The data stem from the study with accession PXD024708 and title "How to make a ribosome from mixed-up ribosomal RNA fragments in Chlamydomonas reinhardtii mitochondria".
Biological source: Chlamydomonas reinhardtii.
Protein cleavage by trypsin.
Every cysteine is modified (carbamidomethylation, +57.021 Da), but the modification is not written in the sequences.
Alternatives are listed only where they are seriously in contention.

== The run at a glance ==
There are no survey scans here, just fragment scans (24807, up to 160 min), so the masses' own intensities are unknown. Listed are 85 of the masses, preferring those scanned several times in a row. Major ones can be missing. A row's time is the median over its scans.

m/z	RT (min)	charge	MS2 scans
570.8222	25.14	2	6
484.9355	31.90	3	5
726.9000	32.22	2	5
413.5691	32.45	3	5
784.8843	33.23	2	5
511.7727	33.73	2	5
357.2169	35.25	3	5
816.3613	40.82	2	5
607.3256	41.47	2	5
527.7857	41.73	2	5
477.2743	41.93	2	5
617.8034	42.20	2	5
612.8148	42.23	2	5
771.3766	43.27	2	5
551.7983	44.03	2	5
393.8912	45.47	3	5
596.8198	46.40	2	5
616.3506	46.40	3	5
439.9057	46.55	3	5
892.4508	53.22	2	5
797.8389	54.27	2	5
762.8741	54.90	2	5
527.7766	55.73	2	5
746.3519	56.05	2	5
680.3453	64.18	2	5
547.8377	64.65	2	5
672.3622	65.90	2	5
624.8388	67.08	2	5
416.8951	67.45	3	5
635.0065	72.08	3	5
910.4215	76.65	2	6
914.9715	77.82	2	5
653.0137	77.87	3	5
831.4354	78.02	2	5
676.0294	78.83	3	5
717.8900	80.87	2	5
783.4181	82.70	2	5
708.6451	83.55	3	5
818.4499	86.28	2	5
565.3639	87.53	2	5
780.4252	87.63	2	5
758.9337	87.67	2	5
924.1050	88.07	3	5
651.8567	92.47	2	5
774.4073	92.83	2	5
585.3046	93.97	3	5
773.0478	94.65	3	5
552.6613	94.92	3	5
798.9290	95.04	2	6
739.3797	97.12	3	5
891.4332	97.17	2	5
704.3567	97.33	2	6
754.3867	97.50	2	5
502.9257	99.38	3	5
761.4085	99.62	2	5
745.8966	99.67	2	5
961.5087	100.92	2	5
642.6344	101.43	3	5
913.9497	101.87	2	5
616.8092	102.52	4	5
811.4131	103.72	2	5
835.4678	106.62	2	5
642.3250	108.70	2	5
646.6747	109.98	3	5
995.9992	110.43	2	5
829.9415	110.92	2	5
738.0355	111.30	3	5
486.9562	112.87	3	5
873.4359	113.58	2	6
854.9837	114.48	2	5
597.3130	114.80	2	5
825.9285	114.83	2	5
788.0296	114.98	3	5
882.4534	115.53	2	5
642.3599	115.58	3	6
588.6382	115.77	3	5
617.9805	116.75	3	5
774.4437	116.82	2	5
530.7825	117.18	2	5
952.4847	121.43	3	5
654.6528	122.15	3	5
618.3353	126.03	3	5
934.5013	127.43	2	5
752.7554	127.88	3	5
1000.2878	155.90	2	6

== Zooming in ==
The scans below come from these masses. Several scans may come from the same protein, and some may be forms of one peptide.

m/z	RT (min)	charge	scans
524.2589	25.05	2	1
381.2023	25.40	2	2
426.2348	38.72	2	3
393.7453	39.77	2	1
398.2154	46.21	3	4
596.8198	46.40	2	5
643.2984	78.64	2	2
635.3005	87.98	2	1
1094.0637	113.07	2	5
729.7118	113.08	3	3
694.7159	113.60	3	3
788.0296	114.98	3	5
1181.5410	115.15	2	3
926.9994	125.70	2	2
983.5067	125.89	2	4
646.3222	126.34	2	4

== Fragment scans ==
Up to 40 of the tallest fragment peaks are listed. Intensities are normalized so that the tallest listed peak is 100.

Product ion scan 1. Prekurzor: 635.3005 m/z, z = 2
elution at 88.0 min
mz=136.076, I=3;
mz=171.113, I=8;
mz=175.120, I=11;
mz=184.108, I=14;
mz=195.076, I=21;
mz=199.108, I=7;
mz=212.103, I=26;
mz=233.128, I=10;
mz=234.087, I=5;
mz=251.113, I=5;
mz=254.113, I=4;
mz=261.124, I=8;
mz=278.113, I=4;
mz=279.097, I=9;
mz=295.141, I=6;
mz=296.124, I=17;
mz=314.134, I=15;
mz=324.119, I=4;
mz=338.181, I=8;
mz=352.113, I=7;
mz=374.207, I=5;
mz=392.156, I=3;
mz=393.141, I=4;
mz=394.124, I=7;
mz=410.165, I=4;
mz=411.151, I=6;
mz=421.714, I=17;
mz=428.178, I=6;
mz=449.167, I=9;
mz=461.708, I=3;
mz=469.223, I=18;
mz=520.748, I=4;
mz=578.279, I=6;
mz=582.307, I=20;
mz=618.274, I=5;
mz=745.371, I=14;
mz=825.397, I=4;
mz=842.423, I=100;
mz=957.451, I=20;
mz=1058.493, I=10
Top hit: NPTDPYLMYR (99%)
Protein: Large ribosomal subunit protein uL3m (CHLRE_01g022250v5, A0A2K3E681)
Ion assignments: 136.076 [immonium Y], 171.113 [int. PT-CO], 175.120 [y1], 184.108 [a2], 195.076 [b2-NH3], 199.108 [int. PT], 212.103 [b2], 233.128 [int. PY-CO], 261.124 [int. PY], 295.141 [b3-H2O], 296.124 [b3-NH3], 314.134 [int. PTD], 338.181 [y2], 374.207 [int. PYL], 410.165 [b4-H2O], 411.151 [b4-NH3], 421.714 [y6²⁺], 428.178 [b4], 469.223 [y3], 520.748 [y8-H2O²⁺], 578.279 [y9²⁺], 582.307 [y4], 745.371 [y5], 825.397 [y6-NH3], 842.423 [y6], 957.451 [y7], 1058.493 [y8]

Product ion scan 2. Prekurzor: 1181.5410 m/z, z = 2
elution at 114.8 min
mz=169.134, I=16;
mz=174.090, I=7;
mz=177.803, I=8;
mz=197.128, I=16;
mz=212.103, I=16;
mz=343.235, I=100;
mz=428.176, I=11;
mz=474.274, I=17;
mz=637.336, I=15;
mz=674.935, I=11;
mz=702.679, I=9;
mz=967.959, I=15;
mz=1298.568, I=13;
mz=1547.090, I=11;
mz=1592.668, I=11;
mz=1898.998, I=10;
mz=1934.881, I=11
Compared with scan 1, this peptide measures about 1092.48 Da heavier. The peaks in common include that scan's b2 and b4. Moved by the same mass, divided by the ion's charge: scan 1's y6 to 1934.881 (y15 here), y6²⁺ to 967.959 (y15²⁺ here).
Top hit: NPTDPYLMYREETDYMPVK (90%)
Protein: Large ribosomal subunit protein uL3m (CHLRE_01g022250v5, A0A2K3E681)
Ion assignments: 169.134 [int. PV-CO], 197.128 [int. PV], 212.103 [b2], 343.235 [y3], 428.176 [b4], 474.274 [y4], 637.336 [y5], 967.959 [y15²⁺], 1934.881 [y15]

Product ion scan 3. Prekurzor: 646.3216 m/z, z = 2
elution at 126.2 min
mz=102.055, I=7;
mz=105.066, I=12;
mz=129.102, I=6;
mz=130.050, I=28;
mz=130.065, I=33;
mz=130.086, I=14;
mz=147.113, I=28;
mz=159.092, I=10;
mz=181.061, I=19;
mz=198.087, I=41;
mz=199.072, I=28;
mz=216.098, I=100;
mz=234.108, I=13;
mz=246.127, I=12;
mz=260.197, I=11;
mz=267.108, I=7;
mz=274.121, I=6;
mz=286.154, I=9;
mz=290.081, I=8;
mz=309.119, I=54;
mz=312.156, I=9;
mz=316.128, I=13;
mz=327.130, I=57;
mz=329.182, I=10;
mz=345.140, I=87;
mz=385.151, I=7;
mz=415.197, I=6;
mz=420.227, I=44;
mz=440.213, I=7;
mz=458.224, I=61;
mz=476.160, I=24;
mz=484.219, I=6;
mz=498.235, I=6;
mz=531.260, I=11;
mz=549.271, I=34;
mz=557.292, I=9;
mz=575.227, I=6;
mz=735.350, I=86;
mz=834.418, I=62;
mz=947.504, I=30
Top hit: [Acetyl]-SSQLVWECIK (99%)
Protein: Ribosomal eL28/Mak16 domain-containing protein (CHLRE_11g467578v5, A0A2K3D7C4)
Ion assignments: 102.055 [a1], 129.102 [y1-H2O], 130.050 [b1], 130.086 [y1-NH3], 147.113 [y1], 159.092 [immonium W], 198.087 [int. SQ-H2O], 199.072 [b2-H2O], 216.098 [int. SQ], 246.127 [int. CI-CO], 260.197 [y2], 274.121 [int. CI], 286.154 [int. VW], 290.081 [int. EC], 316.128 [int. WE], 327.130 [b3-H2O], 329.182 [int. SQL], 345.140 [b3], 415.197 [int. VWE], 420.227 [y3], 440.213 [b4-H2O], 458.224 [b4], 476.160 [int. WEC], 531.260 [y4-H2O], 549.271 [y4], 557.292 [b5], 575.227 [int. VWEC], 735.350 [y5], 834.418 [y6], 947.504 [y7]

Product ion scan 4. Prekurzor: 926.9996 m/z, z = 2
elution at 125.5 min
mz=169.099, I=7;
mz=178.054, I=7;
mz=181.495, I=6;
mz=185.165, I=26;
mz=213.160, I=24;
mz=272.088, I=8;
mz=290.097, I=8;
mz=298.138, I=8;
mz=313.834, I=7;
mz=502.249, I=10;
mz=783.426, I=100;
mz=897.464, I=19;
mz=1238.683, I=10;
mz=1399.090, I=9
Top hit: VLSSDIDLLNPPAELEK (90%)
Protein: Small ribosomal subunit protein eS27 (RPS27, P47903)
Ion assignments: 169.099 [int. PA], 185.165 [a2], 213.160 [b2], 272.088 [int. SSD-H2O], 290.097 [int. SSD], 298.138 [int. PAE], 502.249 [b5], 783.426 [y7], 897.464 [y8], 1238.683 [y11]

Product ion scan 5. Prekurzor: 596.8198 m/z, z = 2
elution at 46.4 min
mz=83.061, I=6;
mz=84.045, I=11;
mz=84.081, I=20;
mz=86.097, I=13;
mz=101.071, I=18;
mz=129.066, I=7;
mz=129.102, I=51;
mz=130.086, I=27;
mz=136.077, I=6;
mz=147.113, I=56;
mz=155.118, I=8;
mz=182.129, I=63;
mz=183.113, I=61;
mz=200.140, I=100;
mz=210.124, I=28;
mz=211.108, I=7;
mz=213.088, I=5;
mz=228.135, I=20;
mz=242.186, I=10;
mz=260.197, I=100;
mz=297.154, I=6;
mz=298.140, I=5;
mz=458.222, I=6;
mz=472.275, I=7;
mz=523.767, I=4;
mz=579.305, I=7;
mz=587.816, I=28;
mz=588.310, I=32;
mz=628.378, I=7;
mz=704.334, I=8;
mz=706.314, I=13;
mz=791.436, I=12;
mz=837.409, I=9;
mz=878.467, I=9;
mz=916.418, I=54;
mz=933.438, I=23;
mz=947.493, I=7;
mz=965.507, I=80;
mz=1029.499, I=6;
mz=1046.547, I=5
Top hit: QVSSYRPDLK (99%)
Protein: Ribosomal eL28/Mak16 domain-containing protein (CHLRE_11g467578v5, A0A2K3D7C4)
Ion assignments: 84.045 [immonium Q-NH3], 84.081 [immonium K-NH3], 86.097 [immonium L/I], 101.071 [a1], 129.102 [y1-H2O], 130.086 [y1-NH3], 136.077 [immonium Y], 147.113 [y1], 200.140 [a2], 210.124 [b2-H2O], 211.108 [b2-NH3], 213.088 [int. PD], 228.135 [b2], 242.186 [y2-H2O], 260.197 [y2], 297.154 [b3-H2O], 298.140 [b3-NH3], 458.222 [b8-H2O²⁺], 472.275 [y4], 523.767 [b9²⁺], 587.816 [parent-H2O²⁺], 588.310 [parent-NH3²⁺], 628.378 [y5], 704.334 [b6-NH3], 791.436 [y6], 878.467 [y7], 916.418 [b8-NH3], 933.438 [b8], 947.493 [y8-H2O], 965.507 [y8], 1029.499 [b9-NH3]

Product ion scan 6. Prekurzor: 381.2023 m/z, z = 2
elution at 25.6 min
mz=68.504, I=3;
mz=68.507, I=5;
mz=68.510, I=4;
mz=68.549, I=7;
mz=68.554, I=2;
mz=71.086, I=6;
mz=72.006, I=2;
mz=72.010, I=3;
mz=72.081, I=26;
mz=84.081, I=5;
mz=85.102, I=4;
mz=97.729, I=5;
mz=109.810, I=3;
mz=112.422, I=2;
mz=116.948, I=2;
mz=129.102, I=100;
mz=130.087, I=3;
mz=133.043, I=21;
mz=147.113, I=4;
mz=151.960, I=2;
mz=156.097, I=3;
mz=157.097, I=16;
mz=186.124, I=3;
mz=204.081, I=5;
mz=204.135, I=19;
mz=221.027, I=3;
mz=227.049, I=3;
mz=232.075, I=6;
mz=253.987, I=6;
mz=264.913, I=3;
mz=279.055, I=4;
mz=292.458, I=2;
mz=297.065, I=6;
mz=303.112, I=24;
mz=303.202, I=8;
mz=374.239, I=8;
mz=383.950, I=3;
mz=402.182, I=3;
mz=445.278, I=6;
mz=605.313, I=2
Top hit: GVCAAVGK (99%)
Protein: Ribosomal eL28/Mak16 domain-containing protein (CHLRE_11g467578v5, A0A2K3D7C4)
Ion assignments: 72.081 [immonium V], 84.081 [immonium K-NH3], 129.102 [a2], 130.087 [y1-NH3], 133.043 [immonium C(cam)], 147.113 [y1], 157.097 [b2], 186.124 [y2-H2O], 204.081 [int. CA-CO], 204.135 [y2], 232.075 [int. CA], 303.112 [int. CAA], 303.202 [y3], 374.239 [y4], 402.182 [int. VCAA], 445.278 [y5], 605.313 [y6]

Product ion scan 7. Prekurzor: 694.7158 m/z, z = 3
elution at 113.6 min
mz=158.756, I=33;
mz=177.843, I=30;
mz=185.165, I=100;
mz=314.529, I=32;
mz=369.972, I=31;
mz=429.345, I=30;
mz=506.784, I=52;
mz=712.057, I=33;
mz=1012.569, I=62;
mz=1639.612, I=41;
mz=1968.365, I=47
Top hit: VLSSDIDLLNPPAELEKTK (60%)
Protein: Small ribosomal subunit protein eS27 (RPS27, P47903), if the peptide is right
Ion assignments: 185.165 [a2], 506.784 [y9²⁺], 1012.569 [y9]

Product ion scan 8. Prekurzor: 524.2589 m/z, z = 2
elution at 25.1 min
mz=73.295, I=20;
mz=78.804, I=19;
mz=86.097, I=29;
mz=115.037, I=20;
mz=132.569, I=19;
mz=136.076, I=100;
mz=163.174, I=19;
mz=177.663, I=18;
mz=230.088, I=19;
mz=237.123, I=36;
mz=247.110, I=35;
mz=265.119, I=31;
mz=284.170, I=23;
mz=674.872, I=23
Top hit: YTELAGEHK (90%)
Protein: Uncharacterized protein (CHLRE_12g516450v5, A8JHY4)
Ion assignments: 86.097 [immonium L/I], 136.076 [immonium Y], 237.123 [a2], 247.110 [b2-H2O], 265.119 [b2], 284.170 [y2]

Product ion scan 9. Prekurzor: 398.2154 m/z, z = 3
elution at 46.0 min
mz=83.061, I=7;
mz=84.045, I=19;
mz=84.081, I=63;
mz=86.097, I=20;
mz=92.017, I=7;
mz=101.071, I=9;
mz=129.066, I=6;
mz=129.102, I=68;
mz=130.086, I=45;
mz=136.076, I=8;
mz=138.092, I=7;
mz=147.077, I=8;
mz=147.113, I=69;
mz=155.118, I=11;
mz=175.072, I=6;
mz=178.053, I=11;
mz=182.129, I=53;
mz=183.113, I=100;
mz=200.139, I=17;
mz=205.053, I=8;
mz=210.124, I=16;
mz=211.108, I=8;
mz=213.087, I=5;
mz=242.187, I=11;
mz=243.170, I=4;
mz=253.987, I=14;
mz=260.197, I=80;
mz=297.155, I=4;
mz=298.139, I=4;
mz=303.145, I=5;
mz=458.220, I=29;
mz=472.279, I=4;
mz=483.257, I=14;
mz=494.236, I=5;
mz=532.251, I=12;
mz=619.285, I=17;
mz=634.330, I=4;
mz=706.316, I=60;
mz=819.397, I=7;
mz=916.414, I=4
The same neutral mass as scan 5, in a different charge state and at about the same time. Shared peaks include that scan's y1, y2 and y4.
Top hit: QVSSYRPDLK (90%)
Protein: Ribosomal eL28/Mak16 domain-containing protein (CHLRE_11g467578v5, A0A2K3D7C4)
Ion assignments: 84.045 [immonium Q-NH3], 84.081 [immonium K-NH3], 86.097 [immonium L/I], 101.071 [a1], 129.102 [y1-H2O], 130.086 [y1-NH3], 136.076 [immonium Y], 147.113 [y1], 200.139 [a2], 210.124 [b2-H2O], 211.108 [b2-NH3], 242.187 [y2-H2O], 243.170 [y2-NH3], 260.197 [y2], 297.155 [b3-H2O], 298.139 [b3-NH3], 458.220 [b8-H2O²⁺], 472.279 [y4], 483.257 [y8²⁺], 494.236 [int. SSYR], 532.251 [int. YRPD], 916.414 [b8-NH3]

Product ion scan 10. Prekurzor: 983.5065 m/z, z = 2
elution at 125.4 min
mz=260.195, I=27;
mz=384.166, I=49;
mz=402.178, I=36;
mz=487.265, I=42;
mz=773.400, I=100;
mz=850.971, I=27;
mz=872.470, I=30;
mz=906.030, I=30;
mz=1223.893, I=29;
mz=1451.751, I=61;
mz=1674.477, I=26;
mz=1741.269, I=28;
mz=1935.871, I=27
Top hit: ASWGLPFPTHVPSAEELK (90%)
Protein: Large ribosomal subunit protein uL3m (CHLRE_01g022250v5, A0A2K3E681)
Ion assignments: 260.195 [y2], 384.166 [b4-H2O], 402.178 [b4], 773.400 [y7], 872.470 [y8], 1451.751 [y13]

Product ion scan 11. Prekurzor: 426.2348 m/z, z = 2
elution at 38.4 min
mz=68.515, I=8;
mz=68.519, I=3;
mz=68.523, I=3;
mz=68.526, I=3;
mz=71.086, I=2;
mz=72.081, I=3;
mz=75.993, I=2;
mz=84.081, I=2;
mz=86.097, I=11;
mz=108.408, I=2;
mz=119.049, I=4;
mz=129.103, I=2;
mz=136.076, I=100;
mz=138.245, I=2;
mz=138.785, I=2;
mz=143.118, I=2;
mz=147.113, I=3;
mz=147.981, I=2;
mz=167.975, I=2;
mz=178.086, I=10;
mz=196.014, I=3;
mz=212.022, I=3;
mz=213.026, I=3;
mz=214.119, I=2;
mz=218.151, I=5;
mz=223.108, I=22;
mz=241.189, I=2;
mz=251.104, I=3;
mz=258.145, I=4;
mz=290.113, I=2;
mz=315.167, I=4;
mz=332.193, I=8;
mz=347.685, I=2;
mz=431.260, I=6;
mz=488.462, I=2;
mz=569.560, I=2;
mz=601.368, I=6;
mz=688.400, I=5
Top hit: YSGLVNAK (99%)
Protein: Ribosomal eL28/Mak16 domain-containing protein (CHLRE_11g467578v5, A0A2K3D7C4)
Ion assignments: 72.081 [immonium V], 84.081 [immonium K-NH3], 86.097 [immonium L/I], 129.103 [y1-H2O], 136.076 [immonium Y], 147.113 [y1], 214.119 [int. VN], 218.151 [y2], 223.108 [a2], 251.104 [b2], 258.145 [int. SGL], 290.113 [b3-H2O], 315.167 [y3-NH3], 332.193 [y3], 431.260 [y4], 601.368 [y6], 688.400 [y7]

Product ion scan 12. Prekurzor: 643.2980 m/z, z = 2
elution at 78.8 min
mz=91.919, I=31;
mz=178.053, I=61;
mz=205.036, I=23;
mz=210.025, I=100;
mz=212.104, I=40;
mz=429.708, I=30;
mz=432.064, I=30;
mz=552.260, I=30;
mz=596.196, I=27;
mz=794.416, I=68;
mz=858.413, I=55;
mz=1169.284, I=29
Relative to scan 1, this peptide measures about 15.99 Da heavier. Recurring here: that scan's b2. Moved by the same mass, divided by the ion's charge: scan 1's y6 to 858.413, y6²⁺ to 429.708.
Top hit: NPTDPYLM[Oxidation]YR (60%)
Protein: Large ribosomal subunit protein uL3m (CHLRE_01g022250v5, A0A2K3E681), if the peptide is right
Ion assignments: 212.104 [b2], 429.708 [y6²⁺], 794.416 [y6-CH4SO], 858.413 [y6]

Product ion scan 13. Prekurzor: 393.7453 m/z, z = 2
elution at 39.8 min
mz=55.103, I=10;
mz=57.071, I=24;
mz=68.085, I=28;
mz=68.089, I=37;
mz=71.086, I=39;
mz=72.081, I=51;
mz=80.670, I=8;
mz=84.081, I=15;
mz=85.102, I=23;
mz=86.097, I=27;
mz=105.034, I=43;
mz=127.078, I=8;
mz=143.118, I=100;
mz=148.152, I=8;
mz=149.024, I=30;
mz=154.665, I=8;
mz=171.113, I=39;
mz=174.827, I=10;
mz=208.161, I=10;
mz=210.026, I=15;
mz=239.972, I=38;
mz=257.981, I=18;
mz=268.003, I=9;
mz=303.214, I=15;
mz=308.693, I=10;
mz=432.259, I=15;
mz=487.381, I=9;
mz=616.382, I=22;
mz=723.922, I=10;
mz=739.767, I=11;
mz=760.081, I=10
Top hit: unassigned

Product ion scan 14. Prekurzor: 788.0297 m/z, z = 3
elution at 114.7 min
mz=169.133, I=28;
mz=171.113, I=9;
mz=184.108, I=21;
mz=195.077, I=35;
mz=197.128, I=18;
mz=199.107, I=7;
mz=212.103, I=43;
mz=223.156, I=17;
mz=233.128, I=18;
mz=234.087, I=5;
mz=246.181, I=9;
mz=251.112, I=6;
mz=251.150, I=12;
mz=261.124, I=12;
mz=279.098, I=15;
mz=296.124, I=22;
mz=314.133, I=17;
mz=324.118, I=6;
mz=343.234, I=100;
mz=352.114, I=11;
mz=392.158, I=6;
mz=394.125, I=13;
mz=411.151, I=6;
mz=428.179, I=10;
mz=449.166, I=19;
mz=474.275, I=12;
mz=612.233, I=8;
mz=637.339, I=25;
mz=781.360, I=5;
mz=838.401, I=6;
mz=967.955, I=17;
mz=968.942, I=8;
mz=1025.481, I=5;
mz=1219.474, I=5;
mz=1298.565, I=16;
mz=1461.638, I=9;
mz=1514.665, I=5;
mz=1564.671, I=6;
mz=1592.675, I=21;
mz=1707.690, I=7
Same neutral mass as scan 2, in a different charge state and at about the same time. Shared peaks include that scan's b2, b4, y3, y4, y5 and y15²⁺.
Top hit: NPTDPYLMYREETDYMPVK (90%)
Protein: Large ribosomal subunit protein uL3m (CHLRE_01g022250v5, A0A2K3E681)
Ion assignments: 169.133 [int. PV-CO], 171.113 [int. PT-CO], 184.108 [a2], 195.077 [b2-NH3], 197.128 [int. PV], 199.107 [int. PT], 212.103 [b2], 233.128 [int. PY-CO], 246.181 [y2], 261.124 [int. PY], 279.098 [int. DY], 296.124 [b3-NH3], 314.133 [int. PTD], 343.234 [y3], 411.151 [b4-NH3], 428.179 [b4], 474.275 [y4], 637.339 [y5], 781.360 [y12²⁺], 967.955 [y15²⁺]

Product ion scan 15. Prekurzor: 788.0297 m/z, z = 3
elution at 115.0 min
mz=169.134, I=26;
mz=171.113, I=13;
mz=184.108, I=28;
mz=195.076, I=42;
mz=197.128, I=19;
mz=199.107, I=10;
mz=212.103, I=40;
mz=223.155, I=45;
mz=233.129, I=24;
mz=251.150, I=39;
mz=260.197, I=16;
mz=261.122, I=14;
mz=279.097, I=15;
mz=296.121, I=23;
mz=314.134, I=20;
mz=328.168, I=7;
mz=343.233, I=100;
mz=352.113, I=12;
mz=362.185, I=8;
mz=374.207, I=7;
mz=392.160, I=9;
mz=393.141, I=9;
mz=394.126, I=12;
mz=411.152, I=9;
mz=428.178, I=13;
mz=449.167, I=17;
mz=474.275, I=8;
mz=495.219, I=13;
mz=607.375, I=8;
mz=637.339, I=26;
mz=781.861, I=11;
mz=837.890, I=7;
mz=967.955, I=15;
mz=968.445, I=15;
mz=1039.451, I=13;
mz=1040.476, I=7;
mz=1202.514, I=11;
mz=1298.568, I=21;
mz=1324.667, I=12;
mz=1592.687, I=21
Same precursor as scan 14 and at about the same time. The peaks in common include that scan's b2, b4, y3, y4, y5 and y15²⁺.
Top hit: NPTDPYLMYREETDYMPVK (90%)
Protein: Large ribosomal subunit protein uL3m (CHLRE_01g022250v5, A0A2K3E681)
Ion assignments: 169.134 [int. PV-CO], 171.113 [int. PT-CO], 184.108 [a2], 195.076 [b2-NH3], 197.128 [int. PV], 199.107 [int. PT], 212.103 [b2], 233.129 [int. PY-CO], 261.122 [int. PY], 279.097 [int. DY], 296.121 [b3-NH3], 314.134 [int. PTD], 328.168 [int. MPV], 343.233 [y3], 374.207 [int. PYL], 411.152 [b4-NH3], 428.178 [b4], 474.275 [y4], 637.339 [y5], 837.890 [y13²⁺], 967.955 [y15²⁺]

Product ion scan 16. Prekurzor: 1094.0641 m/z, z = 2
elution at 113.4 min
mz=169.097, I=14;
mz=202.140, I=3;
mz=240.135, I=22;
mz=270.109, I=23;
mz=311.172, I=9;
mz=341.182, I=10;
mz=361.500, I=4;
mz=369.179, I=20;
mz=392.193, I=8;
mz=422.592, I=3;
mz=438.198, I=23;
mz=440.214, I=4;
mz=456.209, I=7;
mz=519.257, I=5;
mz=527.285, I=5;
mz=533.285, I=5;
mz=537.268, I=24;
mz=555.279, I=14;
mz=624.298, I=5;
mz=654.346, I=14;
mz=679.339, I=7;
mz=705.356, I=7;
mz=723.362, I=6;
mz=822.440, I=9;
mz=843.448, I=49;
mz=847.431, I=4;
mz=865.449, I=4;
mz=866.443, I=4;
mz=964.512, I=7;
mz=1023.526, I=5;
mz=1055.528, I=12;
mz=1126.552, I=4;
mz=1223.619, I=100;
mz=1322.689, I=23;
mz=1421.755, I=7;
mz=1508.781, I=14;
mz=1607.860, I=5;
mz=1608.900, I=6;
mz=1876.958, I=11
Top hit: AAPAPGDVSVVPAPDGPGVTAWR (98%)
Protein: Large ribosomal subunit protein uL3m (CHLRE_01g022250v5, A0A2K3E681)
Ion assignments: 169.097 [int. AP], 240.135 [b3], 270.109 [int. PGD], 311.172 [b4], 369.179 [int. PGDV], 438.198 [int. PAPGD], 456.209 [int. PGDVS], 533.285 [y4], 537.268 [int. PAPGDV], 555.279 [y11-NH3²⁺], 679.339 [b8], 843.448 [y8], 847.431 [b10-H2O], 865.449 [b10], 964.512 [b11], 1055.528 [y10], 1223.619 [y12], 1322.689 [y13], 1421.755 [y14], 1508.781 [y15], 1607.860 [y16], 1876.958 [y19]

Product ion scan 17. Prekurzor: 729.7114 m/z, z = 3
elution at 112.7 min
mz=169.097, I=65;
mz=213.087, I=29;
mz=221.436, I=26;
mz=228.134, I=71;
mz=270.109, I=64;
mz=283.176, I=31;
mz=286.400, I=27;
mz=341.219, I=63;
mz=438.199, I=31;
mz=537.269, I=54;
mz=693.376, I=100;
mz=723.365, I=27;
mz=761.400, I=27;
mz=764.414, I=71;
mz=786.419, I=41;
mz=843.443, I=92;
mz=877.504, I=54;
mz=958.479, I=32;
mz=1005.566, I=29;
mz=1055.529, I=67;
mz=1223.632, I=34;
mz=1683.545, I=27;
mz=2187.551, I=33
The same neutral mass as scan 16, at another charge. The peaks in common include that scan's y8, y10 and y12.
Top hit: AAPAPGDVSVVPAPDGPGVTAWR (60%)
Protein: Large ribosomal subunit protein uL3m (CHLRE_01g022250v5, A0A2K3E681), if the peptide is right
Ion assignments: 270.109 [int. PGD], 438.199 [int. PAPGD], 537.269 [int. PAPGDV], 786.419 [y7], 843.443 [y8], 958.479 [y9], 1055.529 [y10], 1223.632 [y12]
Probably co-isolated: LNLLQLAPGGHLGR [z=2] - 228.134 [b2], 341.219 [b3], 693.376 [y7], 764.414 [y8], 877.504 [y9], 1005.566 [y10]

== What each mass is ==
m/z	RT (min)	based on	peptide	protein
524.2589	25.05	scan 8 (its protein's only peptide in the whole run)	YTELAGEHK	Uncharacterized protein (A8JHY4) (rests on one peptide)
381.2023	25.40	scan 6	GVCAAVGK	Ribosomal eL28/Mak16 domain-containing protein (A0A2K3D7C4)
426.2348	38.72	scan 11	YSGLVNAK	Ribosomal eL28/Mak16 domain-containing protein (A0A2K3D7C4)
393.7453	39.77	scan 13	not assigned	-
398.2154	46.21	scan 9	QVSSYRPDLK	Ribosomal eL28/Mak16 domain-containing protein (A0A2K3D7C4)
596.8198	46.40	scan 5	QVSSYRPDLK	Ribosomal eL28/Mak16 domain-containing protein (A0A2K3D7C4)
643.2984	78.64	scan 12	NPTDPYLM[Oxidation]YR (uncertain)	Large ribosomal subunit protein uL3m (A0A2K3E681), if the peptide is right
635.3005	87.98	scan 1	NPTDPYLMYR	Large ribosomal subunit protein uL3m (A0A2K3E681)
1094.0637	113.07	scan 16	AAPAPGDVSVVPAPDGPGVTAWR	Large ribosomal subunit protein uL3m (A0A2K3E681)
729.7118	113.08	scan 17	AAPAPGDVSVVPAPDGPGVTAWR (uncertain)	Large ribosomal subunit protein uL3m (A0A2K3E681), if the peptide is right
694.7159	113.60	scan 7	VLSSDIDLLNPPAELEKTK (uncertain)	RPS27, if the peptide is right
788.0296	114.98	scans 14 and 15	NPTDPYLMYREETDYMPVK	Large ribosomal subunit protein uL3m (A0A2K3E681)
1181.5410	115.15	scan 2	NPTDPYLMYREETDYMPVK	Large ribosomal subunit protein uL3m (A0A2K3E681)
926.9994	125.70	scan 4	VLSSDIDLLNPPAELEK	RPS27
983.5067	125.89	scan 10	ASWGLPFPTHVPSAEELK	Large ribosomal subunit protein uL3m (A0A2K3E681)
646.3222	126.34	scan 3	[Acetyl]-SSQLVWECIK	Ribosomal eL28/Mak16 domain-containing protein (A0A2K3D7C4)

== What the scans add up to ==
- Scans 1, 2, 10, 14, 15 and 16: 4 peptides of Large ribosomal subunit protein uL3m (CHLRE_01g022250v5, A0A2K3E681). These scans cover residues 353-412 of its 417 residues. Scans 12 and 17 may belong here too.
- Scans 3, 5, 6, 9 and 11: 4 peptides of Ribosomal eL28/Mak16 domain-containing protein (CHLRE_11g467578v5, A0A2K3D7C4). These scans cover residues 2-11, 41-48 and 87-104 of its 126 residues.